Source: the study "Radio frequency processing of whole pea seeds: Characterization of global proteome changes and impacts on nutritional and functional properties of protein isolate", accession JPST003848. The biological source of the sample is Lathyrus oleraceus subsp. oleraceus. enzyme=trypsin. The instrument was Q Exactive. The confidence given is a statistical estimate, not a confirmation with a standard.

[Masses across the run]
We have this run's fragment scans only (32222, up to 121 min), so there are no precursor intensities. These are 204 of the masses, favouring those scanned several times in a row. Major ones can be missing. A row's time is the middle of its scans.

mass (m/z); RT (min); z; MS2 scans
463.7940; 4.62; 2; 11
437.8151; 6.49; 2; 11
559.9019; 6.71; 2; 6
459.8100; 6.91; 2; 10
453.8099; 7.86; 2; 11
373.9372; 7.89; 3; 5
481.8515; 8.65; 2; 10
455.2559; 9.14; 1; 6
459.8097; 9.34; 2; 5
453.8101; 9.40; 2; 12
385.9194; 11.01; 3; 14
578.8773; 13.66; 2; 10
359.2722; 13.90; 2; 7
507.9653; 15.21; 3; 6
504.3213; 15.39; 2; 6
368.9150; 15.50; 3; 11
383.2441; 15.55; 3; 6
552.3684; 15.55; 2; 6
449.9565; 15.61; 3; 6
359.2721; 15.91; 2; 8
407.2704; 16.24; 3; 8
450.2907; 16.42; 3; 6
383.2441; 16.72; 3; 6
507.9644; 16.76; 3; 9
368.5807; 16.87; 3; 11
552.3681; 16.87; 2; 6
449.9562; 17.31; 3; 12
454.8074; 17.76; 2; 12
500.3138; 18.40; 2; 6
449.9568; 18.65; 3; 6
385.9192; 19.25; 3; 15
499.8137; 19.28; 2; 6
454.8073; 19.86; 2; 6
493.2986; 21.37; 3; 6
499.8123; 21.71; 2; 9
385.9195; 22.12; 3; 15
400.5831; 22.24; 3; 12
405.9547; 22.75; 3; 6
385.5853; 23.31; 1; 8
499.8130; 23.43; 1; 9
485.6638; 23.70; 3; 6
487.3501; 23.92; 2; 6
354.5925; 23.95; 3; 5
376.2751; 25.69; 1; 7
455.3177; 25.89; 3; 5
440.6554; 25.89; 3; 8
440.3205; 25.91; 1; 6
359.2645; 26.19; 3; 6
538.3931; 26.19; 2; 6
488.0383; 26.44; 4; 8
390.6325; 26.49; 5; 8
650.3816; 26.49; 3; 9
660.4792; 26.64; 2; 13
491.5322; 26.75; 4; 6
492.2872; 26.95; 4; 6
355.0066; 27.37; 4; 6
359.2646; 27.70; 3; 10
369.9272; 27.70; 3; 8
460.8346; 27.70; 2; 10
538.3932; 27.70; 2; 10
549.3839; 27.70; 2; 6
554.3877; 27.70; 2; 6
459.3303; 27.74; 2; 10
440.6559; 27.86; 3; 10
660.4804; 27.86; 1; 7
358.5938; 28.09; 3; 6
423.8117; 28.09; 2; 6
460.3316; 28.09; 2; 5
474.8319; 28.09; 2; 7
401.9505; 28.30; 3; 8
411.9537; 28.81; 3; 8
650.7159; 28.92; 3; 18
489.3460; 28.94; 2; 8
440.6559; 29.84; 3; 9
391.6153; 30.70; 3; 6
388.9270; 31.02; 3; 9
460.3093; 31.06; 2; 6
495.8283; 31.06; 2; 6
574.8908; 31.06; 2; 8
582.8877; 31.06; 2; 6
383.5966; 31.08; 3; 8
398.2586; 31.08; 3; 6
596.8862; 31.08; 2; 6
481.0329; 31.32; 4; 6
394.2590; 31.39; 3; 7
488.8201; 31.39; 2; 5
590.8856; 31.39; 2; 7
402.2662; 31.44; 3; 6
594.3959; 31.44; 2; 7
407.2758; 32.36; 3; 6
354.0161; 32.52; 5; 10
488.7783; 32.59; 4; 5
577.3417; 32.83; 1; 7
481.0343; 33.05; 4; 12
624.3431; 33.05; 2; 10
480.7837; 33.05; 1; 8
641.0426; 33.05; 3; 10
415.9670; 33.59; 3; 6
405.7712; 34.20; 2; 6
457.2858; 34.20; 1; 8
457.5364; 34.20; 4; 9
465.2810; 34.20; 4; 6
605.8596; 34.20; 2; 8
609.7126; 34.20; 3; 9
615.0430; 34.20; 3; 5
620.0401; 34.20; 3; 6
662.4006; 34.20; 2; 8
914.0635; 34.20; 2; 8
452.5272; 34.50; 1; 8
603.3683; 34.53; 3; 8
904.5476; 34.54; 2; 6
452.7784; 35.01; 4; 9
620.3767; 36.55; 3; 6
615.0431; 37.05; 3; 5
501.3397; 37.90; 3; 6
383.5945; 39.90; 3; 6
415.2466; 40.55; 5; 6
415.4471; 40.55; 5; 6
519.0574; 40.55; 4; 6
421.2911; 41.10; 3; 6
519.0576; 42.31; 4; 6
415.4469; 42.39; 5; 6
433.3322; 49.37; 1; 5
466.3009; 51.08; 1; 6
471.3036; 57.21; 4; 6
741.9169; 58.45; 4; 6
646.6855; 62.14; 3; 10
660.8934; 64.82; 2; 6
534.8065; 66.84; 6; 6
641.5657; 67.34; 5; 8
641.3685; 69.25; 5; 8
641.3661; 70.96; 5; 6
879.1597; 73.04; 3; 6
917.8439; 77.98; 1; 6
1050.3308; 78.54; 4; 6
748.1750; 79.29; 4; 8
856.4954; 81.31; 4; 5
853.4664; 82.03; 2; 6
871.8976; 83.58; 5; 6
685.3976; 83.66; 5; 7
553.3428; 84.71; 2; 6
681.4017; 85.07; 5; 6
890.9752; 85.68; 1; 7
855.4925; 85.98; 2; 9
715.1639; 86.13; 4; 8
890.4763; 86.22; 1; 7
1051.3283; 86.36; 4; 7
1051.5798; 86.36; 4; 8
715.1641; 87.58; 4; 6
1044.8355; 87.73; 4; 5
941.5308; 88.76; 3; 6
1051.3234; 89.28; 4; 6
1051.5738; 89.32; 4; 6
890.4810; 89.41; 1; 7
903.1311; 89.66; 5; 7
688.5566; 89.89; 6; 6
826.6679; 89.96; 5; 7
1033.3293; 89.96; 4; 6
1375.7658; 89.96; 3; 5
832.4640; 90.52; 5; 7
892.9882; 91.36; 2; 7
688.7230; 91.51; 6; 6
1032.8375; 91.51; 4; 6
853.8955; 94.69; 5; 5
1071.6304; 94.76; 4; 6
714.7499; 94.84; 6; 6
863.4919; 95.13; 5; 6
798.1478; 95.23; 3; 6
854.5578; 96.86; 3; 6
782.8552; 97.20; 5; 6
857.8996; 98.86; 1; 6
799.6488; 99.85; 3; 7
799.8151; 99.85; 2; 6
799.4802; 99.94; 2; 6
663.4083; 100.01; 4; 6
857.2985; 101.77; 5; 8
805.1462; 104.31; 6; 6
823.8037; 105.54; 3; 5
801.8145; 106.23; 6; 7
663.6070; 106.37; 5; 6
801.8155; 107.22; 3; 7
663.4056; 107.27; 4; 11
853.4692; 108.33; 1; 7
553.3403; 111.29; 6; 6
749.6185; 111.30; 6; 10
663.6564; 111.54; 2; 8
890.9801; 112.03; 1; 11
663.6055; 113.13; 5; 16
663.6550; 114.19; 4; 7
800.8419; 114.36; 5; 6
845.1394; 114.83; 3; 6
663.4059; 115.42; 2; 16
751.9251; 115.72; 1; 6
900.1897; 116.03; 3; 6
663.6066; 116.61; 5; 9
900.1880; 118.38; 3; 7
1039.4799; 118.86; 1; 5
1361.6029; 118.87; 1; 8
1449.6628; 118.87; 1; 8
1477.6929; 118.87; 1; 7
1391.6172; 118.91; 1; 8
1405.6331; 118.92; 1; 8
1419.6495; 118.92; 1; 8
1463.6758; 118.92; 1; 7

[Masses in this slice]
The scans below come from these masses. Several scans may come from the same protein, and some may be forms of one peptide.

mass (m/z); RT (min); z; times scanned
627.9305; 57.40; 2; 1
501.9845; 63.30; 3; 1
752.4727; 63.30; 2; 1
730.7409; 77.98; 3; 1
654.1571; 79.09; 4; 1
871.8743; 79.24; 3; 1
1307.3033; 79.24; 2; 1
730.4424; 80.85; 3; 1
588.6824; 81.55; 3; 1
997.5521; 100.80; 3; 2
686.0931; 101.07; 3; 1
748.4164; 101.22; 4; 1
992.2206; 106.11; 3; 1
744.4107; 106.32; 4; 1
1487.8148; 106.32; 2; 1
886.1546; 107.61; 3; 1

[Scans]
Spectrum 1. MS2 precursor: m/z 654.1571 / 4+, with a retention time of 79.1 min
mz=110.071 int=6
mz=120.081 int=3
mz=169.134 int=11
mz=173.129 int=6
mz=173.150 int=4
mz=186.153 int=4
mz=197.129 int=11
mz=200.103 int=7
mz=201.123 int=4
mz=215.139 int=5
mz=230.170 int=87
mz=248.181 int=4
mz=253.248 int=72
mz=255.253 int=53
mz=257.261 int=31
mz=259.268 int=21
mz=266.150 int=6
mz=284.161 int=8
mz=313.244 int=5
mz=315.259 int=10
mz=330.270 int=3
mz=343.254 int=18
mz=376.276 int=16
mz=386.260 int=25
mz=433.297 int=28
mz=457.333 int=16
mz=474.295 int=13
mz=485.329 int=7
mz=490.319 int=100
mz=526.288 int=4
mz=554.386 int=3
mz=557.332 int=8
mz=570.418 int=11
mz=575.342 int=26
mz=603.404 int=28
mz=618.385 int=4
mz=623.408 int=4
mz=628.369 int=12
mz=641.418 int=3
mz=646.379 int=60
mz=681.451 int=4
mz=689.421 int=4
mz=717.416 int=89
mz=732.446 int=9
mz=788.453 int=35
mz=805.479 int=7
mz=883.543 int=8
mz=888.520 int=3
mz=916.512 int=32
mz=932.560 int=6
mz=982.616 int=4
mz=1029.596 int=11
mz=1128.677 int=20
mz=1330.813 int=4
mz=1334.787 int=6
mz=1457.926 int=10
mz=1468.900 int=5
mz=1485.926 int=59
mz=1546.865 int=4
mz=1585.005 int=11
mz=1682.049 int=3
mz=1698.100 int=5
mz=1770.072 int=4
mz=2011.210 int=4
Sequence: (+229.16)-IMTAAAQLVK(+229.16)PVSLELGGK(+229.16)
Probability: 0.99
Lower-ranked matches: none in contention
From: Aminoaldehyde dehydrogenase 2, peroxisomal (AMADH2, Q93YB2)
Ion assignments: internal-PV-CO (169.134); internal-SL-CO (173.129); internal-PV (197.129); internal-AQ (200.103); internal-SL (201.123); intact tag (230.170); internal-PVS-H2O (266.150); internal-PVS (284.161); a1 (315.259); b1 (343.254); y1 (376.276); y2 (433.297); internal-VK(+229.16) (457.333); b2 (474.295); y3 (490.319); internal-PVSLE (526.288); internal-VK(+229.16)P (554.386); b3-H2O (557.332); internal-LVK(+229.16) (570.418); b3 (575.342); y4 (603.404); a4 (618.385); b4-H2O (628.369); internal-K(+229.16)PVS (641.418); b4 (646.379); a5 (689.421); b5 (717.416); y5 (732.446); b6 (788.453); a7 (888.520); b7 (916.512); y7 (932.560); b8 (1029.596); a10 (1457.926); b10-NH3 (1468.900); b10 (1485.926); y11 (1585.005); b12 (1682.049); y12 (1698.100); b15 (2011.210)

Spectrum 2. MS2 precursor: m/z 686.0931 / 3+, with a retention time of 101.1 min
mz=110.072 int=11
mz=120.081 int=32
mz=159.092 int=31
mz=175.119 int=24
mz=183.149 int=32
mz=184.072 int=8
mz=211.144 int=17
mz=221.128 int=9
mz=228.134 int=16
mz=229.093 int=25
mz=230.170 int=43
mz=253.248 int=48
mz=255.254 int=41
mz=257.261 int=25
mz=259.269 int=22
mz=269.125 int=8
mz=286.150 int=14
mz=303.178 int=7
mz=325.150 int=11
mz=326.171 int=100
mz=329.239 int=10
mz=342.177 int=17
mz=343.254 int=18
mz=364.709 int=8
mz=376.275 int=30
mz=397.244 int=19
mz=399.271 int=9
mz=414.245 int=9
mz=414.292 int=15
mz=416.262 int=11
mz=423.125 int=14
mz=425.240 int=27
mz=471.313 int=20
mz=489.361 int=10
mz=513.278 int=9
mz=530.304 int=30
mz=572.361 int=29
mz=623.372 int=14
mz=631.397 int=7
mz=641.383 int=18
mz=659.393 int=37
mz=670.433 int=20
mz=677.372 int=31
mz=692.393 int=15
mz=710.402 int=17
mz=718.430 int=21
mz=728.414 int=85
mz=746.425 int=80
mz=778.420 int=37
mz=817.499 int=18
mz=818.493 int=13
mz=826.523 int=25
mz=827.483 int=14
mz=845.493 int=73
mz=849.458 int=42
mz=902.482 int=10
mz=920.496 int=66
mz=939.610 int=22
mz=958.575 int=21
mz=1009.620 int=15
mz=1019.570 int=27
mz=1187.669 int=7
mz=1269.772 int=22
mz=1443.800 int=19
Sequence: (+229.16)-VLLDVGLWISQNIK(+229.16)
Probability: 0.90
Lower-ranked matches: none in contention
From: a variant or close relative of ATP-dependent 6-phosphofructokinase (PFK, A0A9D4WK30)
Ion assignments: imm W (159.092); intact tag (230.170); b1 (329.239); y1 (376.275); y2 (489.361); b4 (670.433); y5 (818.493); b6 (826.523); b7 (939.610)
Another precursor seems to contribute: (+229.16)-LAGTSSVINNLPLDVVAATFNLQR [z=4] - y1 (175.119); y2 (303.178); b2 (414.292); y3 (416.262); b3 (471.313); y4 (530.304); b4 (572.361); b5 (659.393); y5 (677.372); b6 (746.425); y6 (778.420); b7 (845.493); y7 (849.458); y8 (920.496); b8 (958.575); y9 (1019.570); y13 (1443.800)

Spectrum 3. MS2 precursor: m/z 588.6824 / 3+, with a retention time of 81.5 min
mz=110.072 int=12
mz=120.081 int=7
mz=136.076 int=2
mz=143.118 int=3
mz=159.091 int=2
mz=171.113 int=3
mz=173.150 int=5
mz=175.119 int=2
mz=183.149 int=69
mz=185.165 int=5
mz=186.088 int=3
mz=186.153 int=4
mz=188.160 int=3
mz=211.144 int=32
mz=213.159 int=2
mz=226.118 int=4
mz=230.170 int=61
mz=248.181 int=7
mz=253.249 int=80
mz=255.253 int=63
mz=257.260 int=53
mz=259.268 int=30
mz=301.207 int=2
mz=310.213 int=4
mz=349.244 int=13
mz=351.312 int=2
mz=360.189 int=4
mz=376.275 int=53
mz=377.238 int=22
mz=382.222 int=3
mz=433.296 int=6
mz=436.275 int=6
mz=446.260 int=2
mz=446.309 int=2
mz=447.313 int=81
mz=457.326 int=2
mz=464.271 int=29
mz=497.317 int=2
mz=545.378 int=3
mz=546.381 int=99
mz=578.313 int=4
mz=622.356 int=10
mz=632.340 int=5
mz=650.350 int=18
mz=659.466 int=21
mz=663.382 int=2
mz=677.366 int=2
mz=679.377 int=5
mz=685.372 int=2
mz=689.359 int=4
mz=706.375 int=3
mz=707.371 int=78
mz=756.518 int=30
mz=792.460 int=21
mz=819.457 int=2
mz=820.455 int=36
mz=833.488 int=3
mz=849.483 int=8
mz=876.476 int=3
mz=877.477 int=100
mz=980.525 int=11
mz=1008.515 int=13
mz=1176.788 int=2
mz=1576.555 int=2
Sequence: (+229.16)-FSWGLGMPIVAK(+229.16)
Probability: 0.99
Lower-ranked matches: none in contention
From: 4-hydroxyphenylpyruvate dioxygenase (KIW84_020466, A0A9D5B8M1)
Ion assignments: imm F (120.081); internal-GL-CO (143.118); imm W (159.091); internal-GL (171.113); internal-PI-CO (183.149); internal-IV-CO (185.165); internal-PI (211.144); internal-IV (213.159); intact tag (230.170); internal-PIV (310.213); a1 (349.244); y1 (376.275); b1 (377.238); a2 (436.275); b2-H2O (446.260); y2 (447.313); b2 (464.271); y3 (546.381); a3 (622.356); b3-H2O (632.340); b3 (650.350); y4 (659.466); a4 (679.377); b4-H2O (689.359); b4 (707.371); y5 (756.518); a5 (792.460); b5 (820.455); a6 (849.483); b6 (877.477); a7 (980.525); b7 (1008.515)

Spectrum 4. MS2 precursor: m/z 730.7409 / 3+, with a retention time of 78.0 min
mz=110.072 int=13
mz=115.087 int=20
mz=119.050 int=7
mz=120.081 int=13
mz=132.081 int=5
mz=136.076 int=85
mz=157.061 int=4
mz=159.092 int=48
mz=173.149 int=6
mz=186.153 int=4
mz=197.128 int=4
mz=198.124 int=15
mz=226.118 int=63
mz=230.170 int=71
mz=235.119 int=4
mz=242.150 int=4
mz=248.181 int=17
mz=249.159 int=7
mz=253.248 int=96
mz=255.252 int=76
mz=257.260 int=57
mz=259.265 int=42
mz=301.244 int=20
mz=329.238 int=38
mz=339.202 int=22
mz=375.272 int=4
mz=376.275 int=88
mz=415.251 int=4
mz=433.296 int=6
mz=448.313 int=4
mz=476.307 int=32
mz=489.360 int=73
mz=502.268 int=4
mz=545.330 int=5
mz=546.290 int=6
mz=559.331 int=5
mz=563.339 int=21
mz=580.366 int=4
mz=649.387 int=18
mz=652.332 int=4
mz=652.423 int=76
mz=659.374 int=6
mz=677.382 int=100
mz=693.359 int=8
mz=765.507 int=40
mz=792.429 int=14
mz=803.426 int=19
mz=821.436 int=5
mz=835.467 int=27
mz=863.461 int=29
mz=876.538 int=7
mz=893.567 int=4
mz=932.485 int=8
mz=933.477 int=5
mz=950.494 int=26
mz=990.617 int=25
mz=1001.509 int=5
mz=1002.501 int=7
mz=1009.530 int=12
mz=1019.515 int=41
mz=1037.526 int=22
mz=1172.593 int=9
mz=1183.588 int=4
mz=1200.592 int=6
Sequence: (+229.16)-VFSNWSSYPQLYIK(+229.16)
Probability: 0.99
Lower-ranked matches: none in contention
From: Monothiol glutaredoxin-S17 (KIW84_072936, A0A9D4VMA8)
Ion assignments: imm F (120.081); imm Y (136.076); imm W (159.092); internal-PQ-CO (198.124); internal-PQ (226.118); intact tag (230.170); internal-QL (242.150); a1 (301.244); b1 (329.238); internal-PQL (339.202); y1 (376.275); a2 (448.313); b2 (476.307); y2 (489.360); internal-YPQL (502.268); b3-H2O (545.330); b3 (563.339); a4 (649.387); y3 (652.423); b4-H2O (659.374); b4 (677.382); y4 (765.507); a5 (835.467); b5 (863.461); y5-NH3 (876.538); y5 (893.567); b6-H2O (932.485); b6 (950.494); y6 (990.617); a7 (1009.530); b7-H2O (1019.515); b7 (1037.526); a8 (1172.593); b8 (1200.592)

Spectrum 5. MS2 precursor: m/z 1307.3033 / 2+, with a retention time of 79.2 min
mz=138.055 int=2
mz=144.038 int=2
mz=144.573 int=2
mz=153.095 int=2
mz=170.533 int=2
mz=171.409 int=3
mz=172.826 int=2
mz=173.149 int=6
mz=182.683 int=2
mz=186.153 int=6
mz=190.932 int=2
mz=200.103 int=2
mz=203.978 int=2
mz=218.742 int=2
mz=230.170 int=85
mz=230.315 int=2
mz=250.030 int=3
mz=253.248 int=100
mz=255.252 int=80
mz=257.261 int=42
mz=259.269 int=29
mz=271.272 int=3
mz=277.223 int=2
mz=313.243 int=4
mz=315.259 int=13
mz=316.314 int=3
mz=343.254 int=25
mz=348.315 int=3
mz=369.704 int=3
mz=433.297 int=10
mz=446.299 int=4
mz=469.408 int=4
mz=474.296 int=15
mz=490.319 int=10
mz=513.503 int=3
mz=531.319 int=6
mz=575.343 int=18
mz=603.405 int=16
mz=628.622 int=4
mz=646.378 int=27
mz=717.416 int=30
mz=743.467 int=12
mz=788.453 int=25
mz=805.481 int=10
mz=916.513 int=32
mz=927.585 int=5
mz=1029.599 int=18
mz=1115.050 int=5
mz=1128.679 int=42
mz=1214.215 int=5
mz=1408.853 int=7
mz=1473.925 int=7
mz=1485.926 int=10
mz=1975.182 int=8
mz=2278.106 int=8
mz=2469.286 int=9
The same neutral mass as scan 1, in a different charge state and at about the same time. Recurring here: that scan's b5, b6, b7, b8, b10, y2, y3 and y4.
Sequence: (+229.16)-IMTAAAQLVK(+229.16)PVSLELGGK(+229.16)
Probability: 0.99
Lower-ranked matches: none in contention
From: Aminoaldehyde dehydrogenase 2, peroxisomal (AMADH2, Q93YB2)
Ion assignments: intact tag (230.170); a1 (315.259); b1 (343.254); y2 (433.297); a2 (446.299); b2 (474.296); y3 (490.319); b3 (575.343); y4 (603.405); b4 (646.378); b5 (717.416); b10++ (743.467); b6 (788.453); b7 (916.513); b8 (1029.599); b10 (1485.926)

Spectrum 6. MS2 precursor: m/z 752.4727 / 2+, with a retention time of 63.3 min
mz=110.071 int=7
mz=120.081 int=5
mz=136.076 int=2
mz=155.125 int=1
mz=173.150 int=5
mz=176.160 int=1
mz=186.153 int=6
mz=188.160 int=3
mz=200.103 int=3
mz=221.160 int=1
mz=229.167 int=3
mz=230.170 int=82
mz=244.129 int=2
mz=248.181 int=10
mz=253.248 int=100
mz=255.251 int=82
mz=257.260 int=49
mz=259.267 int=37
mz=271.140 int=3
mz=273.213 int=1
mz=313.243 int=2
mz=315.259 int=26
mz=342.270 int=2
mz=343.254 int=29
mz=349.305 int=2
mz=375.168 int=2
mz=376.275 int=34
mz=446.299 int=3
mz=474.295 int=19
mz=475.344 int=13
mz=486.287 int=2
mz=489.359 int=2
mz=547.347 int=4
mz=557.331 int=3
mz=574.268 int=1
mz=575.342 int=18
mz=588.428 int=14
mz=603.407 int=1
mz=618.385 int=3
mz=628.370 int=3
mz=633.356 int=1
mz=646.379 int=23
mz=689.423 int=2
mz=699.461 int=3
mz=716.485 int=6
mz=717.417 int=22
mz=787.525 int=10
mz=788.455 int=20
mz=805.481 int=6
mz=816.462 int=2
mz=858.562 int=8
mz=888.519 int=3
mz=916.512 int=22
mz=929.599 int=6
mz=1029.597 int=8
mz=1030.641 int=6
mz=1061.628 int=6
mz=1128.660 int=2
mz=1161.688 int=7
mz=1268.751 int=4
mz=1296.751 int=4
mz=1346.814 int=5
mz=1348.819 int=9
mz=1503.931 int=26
Compared with scan 5, the neutral mass is about 1109.66 Da lighter. Shared peaks include that scan's b1, b2, b3, b4, b5, b6, b7 and b8.
Sequence: (+229.16)-IMTAAAQLVK(+229.16)
Probability: 0.99
Lower-ranked matches: none in contention
From: Aminoaldehyde dehydrogenase 2, peroxisomal (AMADH2, Q93YB2)
Ion assignments: intact tag (230.170); internal-TAA (244.129); internal-AAQ (271.140); a1 (315.259); b1 (343.254); internal-MTAA (375.168); y1 (376.275); a2 (446.299); b2 (474.295); y2 (475.344); a3 (547.347); b3-H2O (557.331); b3 (575.342); y3 (588.428); a4 (618.385); b4-H2O (628.370); b4 (646.379); a5 (689.423); y4-NH3 (699.461); y4 (716.485); b5 (717.417); y5 (787.525); b6 (788.455); y6 (858.562); a7 (888.519); b7 (916.512); y7 (929.599); b8 (1029.597); y8 (1030.641); b9 (1128.660); y9 (1161.688); parent (1503.931)

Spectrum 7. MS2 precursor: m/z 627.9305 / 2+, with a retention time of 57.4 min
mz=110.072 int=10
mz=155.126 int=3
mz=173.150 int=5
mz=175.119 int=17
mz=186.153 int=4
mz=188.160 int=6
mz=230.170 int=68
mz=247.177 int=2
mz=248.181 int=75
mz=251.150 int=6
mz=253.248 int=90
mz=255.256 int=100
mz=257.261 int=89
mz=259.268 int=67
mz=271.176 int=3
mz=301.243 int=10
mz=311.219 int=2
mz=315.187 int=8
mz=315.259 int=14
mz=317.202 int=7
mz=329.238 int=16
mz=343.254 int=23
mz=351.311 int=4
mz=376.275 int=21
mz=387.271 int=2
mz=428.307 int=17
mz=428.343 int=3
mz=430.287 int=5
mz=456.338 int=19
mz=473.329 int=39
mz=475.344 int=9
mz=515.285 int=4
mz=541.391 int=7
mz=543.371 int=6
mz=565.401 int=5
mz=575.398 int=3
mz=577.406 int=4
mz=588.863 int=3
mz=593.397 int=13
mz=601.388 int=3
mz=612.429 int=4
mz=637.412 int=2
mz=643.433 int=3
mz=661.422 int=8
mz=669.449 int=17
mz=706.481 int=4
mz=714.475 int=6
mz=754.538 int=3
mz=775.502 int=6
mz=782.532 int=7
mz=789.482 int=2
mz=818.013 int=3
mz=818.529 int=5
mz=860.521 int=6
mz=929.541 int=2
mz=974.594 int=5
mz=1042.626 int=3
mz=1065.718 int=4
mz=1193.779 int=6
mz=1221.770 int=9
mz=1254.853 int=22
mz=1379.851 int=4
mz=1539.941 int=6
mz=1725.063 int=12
Sequence: (+229.16)-VVIAGIPK(+229.16)
Probability: 0.99
Lower-ranked matches: none in contention
From: ATP-dependent 6-phosphofructokinase (PFK, A0A9D4WK30)
Ion assignments: intact tag (230.170); a1 (301.243); b1 (329.238); y1 (376.275); b2 (428.307); y2 (473.329); b3 (541.391); b4 (612.429); y4 (643.433); b5 (669.449); y5 (714.475); a6 (754.538); b6 (782.532); parent (1254.853)

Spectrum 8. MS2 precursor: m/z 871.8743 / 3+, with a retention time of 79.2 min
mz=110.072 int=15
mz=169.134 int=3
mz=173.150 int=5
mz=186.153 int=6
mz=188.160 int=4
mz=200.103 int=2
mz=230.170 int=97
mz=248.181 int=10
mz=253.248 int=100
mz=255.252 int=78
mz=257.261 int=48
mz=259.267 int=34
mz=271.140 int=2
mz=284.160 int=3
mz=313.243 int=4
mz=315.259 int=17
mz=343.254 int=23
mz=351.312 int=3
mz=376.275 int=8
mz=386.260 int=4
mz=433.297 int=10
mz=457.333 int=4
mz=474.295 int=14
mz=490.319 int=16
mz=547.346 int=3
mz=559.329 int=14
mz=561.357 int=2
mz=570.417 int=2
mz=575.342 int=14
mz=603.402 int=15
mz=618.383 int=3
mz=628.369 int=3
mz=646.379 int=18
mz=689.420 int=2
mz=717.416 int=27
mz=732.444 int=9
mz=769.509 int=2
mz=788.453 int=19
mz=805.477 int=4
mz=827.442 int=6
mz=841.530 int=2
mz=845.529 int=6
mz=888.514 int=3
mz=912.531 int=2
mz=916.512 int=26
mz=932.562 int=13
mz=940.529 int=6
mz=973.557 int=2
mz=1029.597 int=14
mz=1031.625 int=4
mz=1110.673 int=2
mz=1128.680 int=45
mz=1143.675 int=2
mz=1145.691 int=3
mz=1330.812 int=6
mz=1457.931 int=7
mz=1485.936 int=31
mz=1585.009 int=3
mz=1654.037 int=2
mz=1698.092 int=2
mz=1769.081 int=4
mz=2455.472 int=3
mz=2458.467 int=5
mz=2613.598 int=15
Same neutral mass as scan 1, at another charge and at about the same time. The peaks in common include that scan's y1, y2, y3, y4, y5, y7, y11 and y12.
Sequence: (+229.16)-IMTAAAQLVK(+229.16)PVSLELGGK(+229.16)
Probability: 0.99
Lower-ranked matches: none in contention
From: Aminoaldehyde dehydrogenase 2, peroxisomal (AMADH2, Q93YB2)
Ion assignments: internal-AQ (200.103); intact tag (230.170); internal-AAQ (271.140); internal-PVS (284.160); a1 (315.259); b1 (343.254); y1 (376.275); y2 (433.297); internal-VK(+229.16) (457.333); b2 (474.295); y3 (490.319); a3 (547.346); internal-LVK(+229.16) (570.417); b3 (575.342); y4 (603.402); a4 (618.383); b4-H2O (628.369); b4 (646.379); a5 (689.420); b5 (717.416); y5 (732.444); b6 (788.453); b12++ (841.530); y6 (845.529); a7 (888.514); b7 (916.512); y7 (932.562); b8 (1029.597); y8 (1031.625); y11 (1585.009); y12 (1698.092); b13 (1769.081); parent (2613.598)

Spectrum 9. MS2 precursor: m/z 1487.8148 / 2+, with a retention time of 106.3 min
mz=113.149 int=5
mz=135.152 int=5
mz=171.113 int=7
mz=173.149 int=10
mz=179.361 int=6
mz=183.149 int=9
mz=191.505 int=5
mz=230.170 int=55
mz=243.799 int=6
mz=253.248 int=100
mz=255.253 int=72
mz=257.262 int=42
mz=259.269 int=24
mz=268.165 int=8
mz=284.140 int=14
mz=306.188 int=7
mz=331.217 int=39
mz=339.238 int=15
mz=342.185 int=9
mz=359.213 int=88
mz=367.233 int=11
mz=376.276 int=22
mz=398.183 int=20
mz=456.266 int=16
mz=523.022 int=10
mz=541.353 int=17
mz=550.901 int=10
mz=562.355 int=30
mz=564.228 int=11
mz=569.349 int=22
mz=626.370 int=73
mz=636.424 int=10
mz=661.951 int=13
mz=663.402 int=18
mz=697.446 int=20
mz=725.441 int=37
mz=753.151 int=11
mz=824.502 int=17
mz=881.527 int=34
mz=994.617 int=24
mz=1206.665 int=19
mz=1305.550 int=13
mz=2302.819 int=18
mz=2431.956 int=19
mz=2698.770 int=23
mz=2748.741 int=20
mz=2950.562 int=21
Sequence: (+229.16)-EPIGVVGLITPWNYPMLMATWK(+229.16)
Probability: 0.99
Lower-ranked matches: none in contention
From: Aminoaldehyde dehydrogenase 2, peroxisomal (AMADH2, Q93YB2)
Ion assignments: internal-IG (171.113); intact tag (230.170); internal-PIG (268.165); internal-PW (284.140); a1 (331.217); internal-PML (342.185); b1 (359.213); internal-PIGV (367.233); y1 (376.276); internal-PWN (398.183); b2 (456.266); a3 (541.353); y2 (562.355); b3 (569.349); b4 (626.370); y3 (663.402); a5 (697.446); b5 (725.441); b6 (824.502); b7 (881.527); b8 (994.617); y8 (1206.665)

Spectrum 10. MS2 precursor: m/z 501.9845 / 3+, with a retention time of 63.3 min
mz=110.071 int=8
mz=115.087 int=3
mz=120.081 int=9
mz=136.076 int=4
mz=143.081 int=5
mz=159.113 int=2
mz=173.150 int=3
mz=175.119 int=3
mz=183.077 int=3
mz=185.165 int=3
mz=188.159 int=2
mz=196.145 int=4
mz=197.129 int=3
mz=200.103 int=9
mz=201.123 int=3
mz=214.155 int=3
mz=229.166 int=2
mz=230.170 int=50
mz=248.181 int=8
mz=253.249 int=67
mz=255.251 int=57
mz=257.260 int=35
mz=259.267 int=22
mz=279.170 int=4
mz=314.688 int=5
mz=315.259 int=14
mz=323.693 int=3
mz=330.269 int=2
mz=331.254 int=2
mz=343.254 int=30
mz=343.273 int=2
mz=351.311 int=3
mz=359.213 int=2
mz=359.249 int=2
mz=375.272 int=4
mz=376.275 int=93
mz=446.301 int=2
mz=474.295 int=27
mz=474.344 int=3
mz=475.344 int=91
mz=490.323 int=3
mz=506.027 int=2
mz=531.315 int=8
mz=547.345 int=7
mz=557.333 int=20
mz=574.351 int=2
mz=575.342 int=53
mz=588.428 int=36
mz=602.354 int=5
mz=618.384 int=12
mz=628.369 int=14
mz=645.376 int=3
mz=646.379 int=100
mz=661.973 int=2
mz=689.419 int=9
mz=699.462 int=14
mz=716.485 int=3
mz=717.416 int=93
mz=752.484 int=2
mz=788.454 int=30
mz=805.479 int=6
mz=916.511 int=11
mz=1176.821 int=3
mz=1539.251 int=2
The same neutral mass as scan 6, at another charge and at about the same time. The peaks in common include that scan's b4, b5, b6, b7, y1, y2, y3 and y4.
Sequence: (+229.16)-IMTAAAQLVK(+229.16)
Probability: 0.99
Lower-ranked matches: none in contention
From: Aminoaldehyde dehydrogenase 2, peroxisomal (AMADH2, Q93YB2)
Ion assignments: internal-AA-CO (115.087); internal-AA (143.081); internal-AQ (200.103); intact tag (230.170); a1 (315.259); b1 (343.254); y1-NH3 (359.249); y1 (376.275); a2 (446.301); b2 (474.295); y2 (475.344); a3 (547.345); b3-H2O (557.333); b3 (575.342); y3 (588.428); a4 (618.384); b4-H2O (628.369); b4 (646.379); a5 (689.419); y4-NH3 (699.462); y4 (716.485); b5 (717.416); b6 (788.454); b7 (916.511)

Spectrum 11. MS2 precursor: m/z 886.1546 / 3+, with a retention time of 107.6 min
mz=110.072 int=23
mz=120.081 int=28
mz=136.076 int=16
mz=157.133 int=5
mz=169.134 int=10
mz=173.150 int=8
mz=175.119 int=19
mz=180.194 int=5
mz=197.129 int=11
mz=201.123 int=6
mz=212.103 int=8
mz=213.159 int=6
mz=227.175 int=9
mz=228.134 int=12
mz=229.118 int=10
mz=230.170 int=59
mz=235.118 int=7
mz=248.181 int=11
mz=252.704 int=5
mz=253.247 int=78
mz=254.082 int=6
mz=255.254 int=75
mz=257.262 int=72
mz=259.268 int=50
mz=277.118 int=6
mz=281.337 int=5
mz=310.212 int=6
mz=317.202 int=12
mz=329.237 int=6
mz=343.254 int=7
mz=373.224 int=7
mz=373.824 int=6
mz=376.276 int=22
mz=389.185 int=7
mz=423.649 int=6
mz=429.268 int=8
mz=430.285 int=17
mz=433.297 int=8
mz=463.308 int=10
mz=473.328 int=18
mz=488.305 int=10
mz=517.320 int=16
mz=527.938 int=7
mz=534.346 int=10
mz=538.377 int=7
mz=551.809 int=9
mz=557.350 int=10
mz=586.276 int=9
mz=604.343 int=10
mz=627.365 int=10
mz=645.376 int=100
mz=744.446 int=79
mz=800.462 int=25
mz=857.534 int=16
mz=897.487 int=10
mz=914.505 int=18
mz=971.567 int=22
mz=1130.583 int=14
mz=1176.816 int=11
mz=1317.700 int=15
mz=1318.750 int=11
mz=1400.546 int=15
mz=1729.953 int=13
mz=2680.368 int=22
Sequence: unidentified

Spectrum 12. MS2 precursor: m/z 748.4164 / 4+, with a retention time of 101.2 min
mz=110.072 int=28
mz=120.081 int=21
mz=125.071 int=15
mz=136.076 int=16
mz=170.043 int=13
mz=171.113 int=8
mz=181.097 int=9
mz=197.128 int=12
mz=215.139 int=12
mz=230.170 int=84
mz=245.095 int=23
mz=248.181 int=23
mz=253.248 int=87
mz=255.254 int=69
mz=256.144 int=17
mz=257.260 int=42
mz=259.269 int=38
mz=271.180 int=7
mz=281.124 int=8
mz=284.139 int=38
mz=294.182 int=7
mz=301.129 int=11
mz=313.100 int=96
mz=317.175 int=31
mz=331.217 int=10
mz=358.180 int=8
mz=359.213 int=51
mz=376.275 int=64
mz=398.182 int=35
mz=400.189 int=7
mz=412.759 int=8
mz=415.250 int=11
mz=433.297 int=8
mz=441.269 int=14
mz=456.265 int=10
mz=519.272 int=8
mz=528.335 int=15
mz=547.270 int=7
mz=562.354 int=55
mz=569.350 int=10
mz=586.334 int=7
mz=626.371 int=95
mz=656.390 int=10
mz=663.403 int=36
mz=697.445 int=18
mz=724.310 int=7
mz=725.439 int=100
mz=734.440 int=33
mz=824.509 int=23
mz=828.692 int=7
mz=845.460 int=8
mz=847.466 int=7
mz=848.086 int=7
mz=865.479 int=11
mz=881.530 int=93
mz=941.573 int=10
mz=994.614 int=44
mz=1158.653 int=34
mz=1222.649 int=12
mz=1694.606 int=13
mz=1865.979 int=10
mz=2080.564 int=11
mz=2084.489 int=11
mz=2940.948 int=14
Compared with scan 9, this peptide measures about 16.02 Da heavier. Shared peaks include scan 9's b4, b5, b6, b7, b8, y1, y2 and y3.
Sequence: (+229.16)-EPIGVVGLITPWNYPM(+15.99)LMATWK(+229.16)
Probability: 0.85
Lower-ranked matches: (+229.16)-EPIGVVGLITPWNYPMLM(+15.99)ATWK(+229.16) (0.10)
Too few site-determining ions to place the modification firmly.
From: Aminoaldehyde dehydrogenase 2, peroxisomal (AMADH2, Q93YB2)
Ion assignments for the first candidate: imm Y (136.076); internal-IG (171.113); internal-IT-H2O (197.128); internal-IT (215.139); intact tag (230.170); internal-PM(+15.99) (245.095); internal-PW-CO (256.144); internal-PW (284.139); internal-WN (301.129); a1 (331.217); internal-PM(+15.99)L (358.180); b1 (359.213); y1 (376.275); internal-PWN (398.182); b2 (456.265); y2 (562.354); b3 (569.350); b4 (626.371); y3 (663.403); a5 (697.445); b5 (725.439); y4 (734.440); b6 (824.509); y5-H2O (847.466); y5 (865.479); b7 (881.530); b8 (994.614); y8-CH4SO (1158.653); y8 (1222.649)

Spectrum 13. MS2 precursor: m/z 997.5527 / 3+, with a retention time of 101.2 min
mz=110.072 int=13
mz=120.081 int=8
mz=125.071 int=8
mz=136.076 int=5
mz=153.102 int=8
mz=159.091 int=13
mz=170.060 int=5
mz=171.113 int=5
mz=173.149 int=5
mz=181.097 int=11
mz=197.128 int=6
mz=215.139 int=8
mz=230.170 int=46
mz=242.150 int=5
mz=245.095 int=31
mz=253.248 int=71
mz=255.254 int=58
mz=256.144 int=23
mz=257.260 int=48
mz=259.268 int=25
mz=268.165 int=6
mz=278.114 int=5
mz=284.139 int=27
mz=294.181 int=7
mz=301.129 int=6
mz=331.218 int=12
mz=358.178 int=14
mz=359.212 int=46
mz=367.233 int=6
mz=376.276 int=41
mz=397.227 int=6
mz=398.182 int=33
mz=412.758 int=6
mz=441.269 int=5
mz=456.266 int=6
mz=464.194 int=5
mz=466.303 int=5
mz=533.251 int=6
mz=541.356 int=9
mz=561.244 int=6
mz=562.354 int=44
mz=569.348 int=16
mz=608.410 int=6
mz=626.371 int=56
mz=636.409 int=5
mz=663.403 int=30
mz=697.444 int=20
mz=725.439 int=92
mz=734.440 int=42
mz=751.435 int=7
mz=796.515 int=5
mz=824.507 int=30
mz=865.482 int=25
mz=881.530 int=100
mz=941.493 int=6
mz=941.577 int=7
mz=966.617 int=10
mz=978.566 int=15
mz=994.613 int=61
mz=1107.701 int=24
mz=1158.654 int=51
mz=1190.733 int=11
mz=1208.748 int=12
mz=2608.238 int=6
Same neutral mass as scan 12, in a different charge state and at about the same time. The peaks in common include scan 12's b6, b7, b8, y1, y2, y3, y4 and y5.
Sequence: (+229.16)-EPIGVVGLITPWNYPM(+15.99)LMATWK(+229.16)
Probability: 0.99
Lower-ranked matches: none in contention
From: Aminoaldehyde dehydrogenase 2, peroxisomal (AMADH2, Q93YB2)
Ion assignments: imm Y (136.076); imm W (159.091); internal-IG (171.113); internal-IT-H2O (197.128); internal-IT (215.139); intact tag (230.170); internal-PM(+15.99) (245.095); internal-PW-CO (256.144); internal-PIG (268.165); internal-NY (278.114); internal-PW (284.139); internal-WN (301.129); a1 (331.218); internal-PM(+15.99)L (358.178); b1 (359.212); internal-PIGV (367.233); y1 (376.276); internal-PWN (398.182); b2 (456.266); internal-WNY (464.194); internal-PIGVV (466.303); a3 (541.356); internal-PWNY (561.244); y2 (562.354); b3 (569.348); b4 (626.371); y3 (663.403); a5 (697.444); b5 (725.439); y4 (734.440); a6 (796.515); b6 (824.507); y5 (865.482); b7 (881.530); a8 (966.617); y6 (978.566); b8 (994.613); b9 (1107.701); y8-CH4SO (1158.654); b10-H2O (1190.733); b10 (1208.748)

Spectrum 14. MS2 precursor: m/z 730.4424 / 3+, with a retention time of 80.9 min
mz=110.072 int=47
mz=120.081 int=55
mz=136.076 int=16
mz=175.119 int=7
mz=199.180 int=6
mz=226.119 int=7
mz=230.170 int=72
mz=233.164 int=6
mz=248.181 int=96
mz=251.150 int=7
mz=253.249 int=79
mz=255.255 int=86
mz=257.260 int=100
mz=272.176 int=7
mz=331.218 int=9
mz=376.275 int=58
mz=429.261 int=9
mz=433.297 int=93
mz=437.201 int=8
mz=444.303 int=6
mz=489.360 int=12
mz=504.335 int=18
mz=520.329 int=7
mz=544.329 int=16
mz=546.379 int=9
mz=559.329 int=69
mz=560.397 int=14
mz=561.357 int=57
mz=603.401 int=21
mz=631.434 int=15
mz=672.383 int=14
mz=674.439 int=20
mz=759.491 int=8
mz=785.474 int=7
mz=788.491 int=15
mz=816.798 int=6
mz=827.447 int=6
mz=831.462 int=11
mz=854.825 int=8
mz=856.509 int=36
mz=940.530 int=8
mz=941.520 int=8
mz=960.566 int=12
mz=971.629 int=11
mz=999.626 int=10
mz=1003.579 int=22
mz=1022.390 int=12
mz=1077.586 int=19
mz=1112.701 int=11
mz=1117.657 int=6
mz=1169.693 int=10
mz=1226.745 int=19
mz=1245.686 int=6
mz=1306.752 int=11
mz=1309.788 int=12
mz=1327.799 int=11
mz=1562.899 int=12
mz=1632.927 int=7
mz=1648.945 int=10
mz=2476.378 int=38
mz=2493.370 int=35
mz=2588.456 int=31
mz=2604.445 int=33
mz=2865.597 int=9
Sequence: (+229.16)-LSGQGLAFILGGGSVVQK(+229.16)
Probability: 0.85
Lower-ranked matches: none in contention
From: Altered inheritance of mitochondria protein 24, mitochondrial (KIW84_042235, A0A9D4XES8)
Ion assignments: imm F (120.081); intact tag (230.170); y1 (376.275); y2 (504.335); y3 (603.401); b5 (672.383); b6 (785.474); b7 (856.509); y8 (960.566); b8 (1003.579); y10-NH3 (1169.693)

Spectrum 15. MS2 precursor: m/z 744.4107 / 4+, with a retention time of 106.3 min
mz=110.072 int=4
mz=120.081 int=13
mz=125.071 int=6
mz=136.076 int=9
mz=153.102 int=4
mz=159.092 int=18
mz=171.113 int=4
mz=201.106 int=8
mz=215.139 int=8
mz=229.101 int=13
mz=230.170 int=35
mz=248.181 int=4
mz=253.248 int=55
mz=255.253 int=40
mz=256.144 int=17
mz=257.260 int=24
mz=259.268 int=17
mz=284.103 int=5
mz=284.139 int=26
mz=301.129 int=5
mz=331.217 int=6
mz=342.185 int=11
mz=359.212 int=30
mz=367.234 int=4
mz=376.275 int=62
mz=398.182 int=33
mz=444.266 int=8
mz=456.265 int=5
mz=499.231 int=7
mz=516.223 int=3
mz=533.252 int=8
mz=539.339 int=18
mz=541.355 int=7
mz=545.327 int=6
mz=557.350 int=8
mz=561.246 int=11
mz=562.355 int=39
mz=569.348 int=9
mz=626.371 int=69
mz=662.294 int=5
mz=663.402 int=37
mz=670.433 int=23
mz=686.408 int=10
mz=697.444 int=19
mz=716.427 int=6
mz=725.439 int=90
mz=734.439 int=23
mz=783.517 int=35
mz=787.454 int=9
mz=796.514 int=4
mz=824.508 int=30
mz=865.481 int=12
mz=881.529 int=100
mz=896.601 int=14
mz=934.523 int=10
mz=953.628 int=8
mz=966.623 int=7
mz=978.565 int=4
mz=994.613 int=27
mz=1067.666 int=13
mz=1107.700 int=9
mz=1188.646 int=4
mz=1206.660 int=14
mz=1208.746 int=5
The same neutral mass as scan 9, at another charge and at about the same time. The peaks in common include that scan's b5, b6, b7, b8, y1, y2, y3 and y8.
Sequence: (+229.16)-EPIGVVGLITPWNYPMLMATWK(+229.16)
Probability: 0.99
Lower-ranked matches: none in contention
From: Aminoaldehyde dehydrogenase 2, peroxisomal (AMADH2, Q93YB2)
Ion assignments: imm Y (136.076); imm W (159.092); internal-IG (171.113); internal-PM-CO (201.106); internal-IT (215.139); internal-PM (229.101); intact tag (230.170); internal-PW-CO (256.144); internal-PW (284.139); internal-WN (301.129); a1 (331.217); internal-PML (342.185); b1 (359.212); internal-PIGV (367.234); y1 (376.275); internal-PWN (398.182); b2 (456.265); internal-TPWN (499.231); a3 (541.355); y2-NH3 (545.327); internal-PWNY (561.246); y2 (562.355); b3 (569.348); b4 (626.371); y3 (663.402); a5 (697.444); y4-H2O (716.427); b5 (725.439); y4 (734.439); a6 (796.514); b6 (824.508); y5 (865.481); b7 (881.529); a8 (966.623); y6 (978.565); b8 (994.613); b9 (1107.700); y8-H2O (1188.646); y8 (1206.660); b10 (1208.746)
Another precursor seems to contribute: (+229.16)-VDILLLGGGMVFTFYK(+229.16) [z=3] - b2 (444.266); y2 (539.339); b3 (557.350); b4 (670.433); y3 (686.408); b5 (783.517); y4 (787.454); b6 (896.601); y5 (934.523); b7 (953.628); b9 (1067.666)

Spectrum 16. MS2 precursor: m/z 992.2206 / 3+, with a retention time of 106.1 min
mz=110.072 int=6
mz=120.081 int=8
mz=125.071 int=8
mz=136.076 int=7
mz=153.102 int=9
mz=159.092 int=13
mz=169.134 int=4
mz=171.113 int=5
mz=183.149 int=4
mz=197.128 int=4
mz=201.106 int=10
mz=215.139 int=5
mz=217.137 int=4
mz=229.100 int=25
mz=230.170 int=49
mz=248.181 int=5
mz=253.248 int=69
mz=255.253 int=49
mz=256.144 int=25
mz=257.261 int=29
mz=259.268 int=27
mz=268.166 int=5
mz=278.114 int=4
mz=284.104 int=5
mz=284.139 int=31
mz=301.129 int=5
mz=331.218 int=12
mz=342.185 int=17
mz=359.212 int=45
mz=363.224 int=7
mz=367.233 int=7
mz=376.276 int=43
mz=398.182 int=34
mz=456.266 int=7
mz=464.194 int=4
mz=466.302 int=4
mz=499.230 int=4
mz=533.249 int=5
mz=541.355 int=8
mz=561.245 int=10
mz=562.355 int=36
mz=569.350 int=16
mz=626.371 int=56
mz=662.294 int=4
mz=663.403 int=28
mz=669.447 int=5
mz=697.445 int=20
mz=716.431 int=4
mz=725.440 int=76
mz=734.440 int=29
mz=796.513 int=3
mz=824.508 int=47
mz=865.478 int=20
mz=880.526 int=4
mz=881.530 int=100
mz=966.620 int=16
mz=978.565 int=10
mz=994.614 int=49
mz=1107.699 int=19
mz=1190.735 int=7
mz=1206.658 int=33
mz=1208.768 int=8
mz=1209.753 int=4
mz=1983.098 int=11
The same neutral mass as scan 9, at another charge and at about the same time. The peaks in common include that scan's b5, b6, b7, b8, y1, y2, y3 and y8.
Sequence: (+229.16)-EPIGVVGLITPWNYPMLMATWK(+229.16)
Probability: 0.99
Lower-ranked matches: none in contention
From: Aminoaldehyde dehydrogenase 2, peroxisomal (AMADH2, Q93YB2)
Ion assignments: imm Y (136.076); imm W (159.092); internal-IG (171.113); internal-IT-H2O (197.128); internal-PM-CO (201.106); internal-IT (215.139); internal-PM (229.100); intact tag (230.170); internal-PW-CO (256.144); internal-PIG (268.166); internal-NY (278.114); internal-PW (284.139); internal-WN (301.129); a1 (331.218); internal-PML (342.185); b1 (359.212); internal-PIGV (367.233); y1 (376.276); internal-PWN (398.182); b2 (456.266); internal-WNY (464.194); internal-PIGVV (466.302); internal-TPWN (499.230); a3 (541.355); internal-PWNY (561.245); y2 (562.355); b3 (569.350); b4 (626.371); y3 (663.403); a5 (697.445); y4-H2O (716.431); b5 (725.440); y4 (734.440); a6 (796.513); b6 (824.508); y5 (865.478); b7 (881.530); a8 (966.620); y6 (978.565); b8 (994.614); b9 (1107.699); b10-H2O (1190.735); y8 (1206.658)

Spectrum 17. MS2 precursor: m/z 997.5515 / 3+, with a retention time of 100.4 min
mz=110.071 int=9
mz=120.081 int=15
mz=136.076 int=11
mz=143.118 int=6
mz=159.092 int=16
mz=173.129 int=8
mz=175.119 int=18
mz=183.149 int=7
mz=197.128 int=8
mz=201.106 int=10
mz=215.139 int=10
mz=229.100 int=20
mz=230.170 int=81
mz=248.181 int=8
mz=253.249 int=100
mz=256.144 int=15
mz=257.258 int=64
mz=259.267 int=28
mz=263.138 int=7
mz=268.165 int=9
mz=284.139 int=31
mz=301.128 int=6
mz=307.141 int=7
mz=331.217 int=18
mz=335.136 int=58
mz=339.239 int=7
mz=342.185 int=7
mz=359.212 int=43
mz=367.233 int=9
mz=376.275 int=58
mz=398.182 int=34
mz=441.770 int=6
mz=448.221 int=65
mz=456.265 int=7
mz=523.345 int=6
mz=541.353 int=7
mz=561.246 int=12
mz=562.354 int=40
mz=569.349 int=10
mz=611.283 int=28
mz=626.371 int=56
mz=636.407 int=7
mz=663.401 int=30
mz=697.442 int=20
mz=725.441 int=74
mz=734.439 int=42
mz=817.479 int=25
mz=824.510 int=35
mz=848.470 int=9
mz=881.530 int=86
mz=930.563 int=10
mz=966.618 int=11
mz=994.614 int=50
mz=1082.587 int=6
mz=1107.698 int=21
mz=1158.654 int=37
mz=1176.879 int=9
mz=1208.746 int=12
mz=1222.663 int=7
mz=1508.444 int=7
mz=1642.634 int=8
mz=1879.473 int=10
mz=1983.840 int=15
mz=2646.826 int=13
The same precursor as scan 13. A modification may sit on another residue here, which would move the fragments between the two sites. Shared peaks include that scan's b7, b8, b9, b10, y1, y2, y3 and y4.
Sequence: (+229.16)-EPIGVVGLITPWNYPMLM(+15.99)ATWK(+229.16)
Probability: 0.60
Lower-ranked matches: (+229.16)-EPIGVVGLITPWNYPM(+15.99)LMATWK(+229.16) (0.40)
Too few site-determining ions to place the modification firmly.
From: Aminoaldehyde dehydrogenase 2, peroxisomal (AMADH2, Q93YB2)
Ion assignments for the first candidate: imm Y (136.076); imm W (159.092); internal-IT-H2O (197.128); internal-PM-CO (201.106); internal-IT (215.139); internal-PM (229.100); intact tag (230.170); internal-PW-CO (256.144); internal-PIG (268.165); internal-PW (284.139); internal-WN (301.128); a1 (331.217); internal-PML (342.185); b1 (359.212); internal-PIGV (367.233); y1 (376.275); internal-PWN (398.182); b2 (456.265); a3 (541.353); internal-PWNY (561.246); y2 (562.354); b3 (569.349); b4 (626.371); y3 (663.401); a5 (697.442); b5 (725.441); y4 (734.439); y5-CH4SO (817.479); b6 (824.510); b7 (881.530); y6-CH4SO (930.563); a8 (966.618); b8 (994.614); b9 (1107.698); y8-CH4SO (1158.654); b10 (1208.746); y8 (1222.663)

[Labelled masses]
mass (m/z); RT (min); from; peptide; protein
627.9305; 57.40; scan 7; (+229.16)-VVIAGIPK(+229.16); PFK
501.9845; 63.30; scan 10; (+229.16)-IMTAAAQLVK(+229.16); AMADH2
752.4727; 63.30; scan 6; (+229.16)-IMTAAAQLVK(+229.16); AMADH2
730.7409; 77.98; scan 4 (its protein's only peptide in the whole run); (+229.16)-VFSNWSSYPQLYIK(+229.16); Monothiol glutaredoxin-S17 (A0A9D4VMA8) (rests on one peptide)
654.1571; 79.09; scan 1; (+229.16)-IMTAAAQLVK(+229.16)PVSLELGGK(+229.16); AMADH2
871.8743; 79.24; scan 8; (+229.16)-IMTAAAQLVK(+229.16)PVSLELGGK(+229.16); AMADH2
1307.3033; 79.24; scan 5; (+229.16)-IMTAAAQLVK(+229.16)PVSLELGGK(+229.16); AMADH2
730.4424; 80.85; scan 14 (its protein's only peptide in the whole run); (+229.16)-LSGQGLAFILGGGSVVQK(+229.16); Altered inheritance of mitochondria protein 24, mitochondrial (A0A9D4XES8) (rests on one peptide)
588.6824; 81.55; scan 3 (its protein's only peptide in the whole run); (+229.16)-FSWGLGMPIVAK(+229.16); 4-hydroxyphenylpyruvate dioxygenase (A0A9D5B8M1) (rests on one peptide)
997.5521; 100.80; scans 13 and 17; (+229.16)-EPIGVVGLITPWNYPM(+15.99)LMATWK(+229.16); AMADH2
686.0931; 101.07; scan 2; (+229.16)-VLLDVGLWISQNIK(+229.16); a variant or close relative of PFK
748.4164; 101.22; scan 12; (+229.16)-EPIGVVGLITPWNYPM(+15.99)LMATWK(+229.16) (site uncertain); AMADH2
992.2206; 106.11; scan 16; (+229.16)-EPIGVVGLITPWNYPMLMATWK(+229.16); AMADH2
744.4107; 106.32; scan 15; (+229.16)-EPIGVVGLITPWNYPMLMATWK(+229.16); AMADH2
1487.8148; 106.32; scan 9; (+229.16)-EPIGVVGLITPWNYPMLMATWK(+229.16); AMADH2
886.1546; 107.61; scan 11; unlabelled; -

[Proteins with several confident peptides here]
- Scans 1, 5, 6, 8, 9, 10, 12, 13, 15, 16 and 17: 3 peptides of Aminoaldehyde dehydrogenase 2, peroxisomal (AMADH2, Q93YB2). These scans cover residues 150-171 and 246-264 of its 503 residues.
- Scans 2 and 7: 2 peptides of ATP-dependent 6-phosphofructokinase (PFK, A0A9D4WK30) or of its close relatives.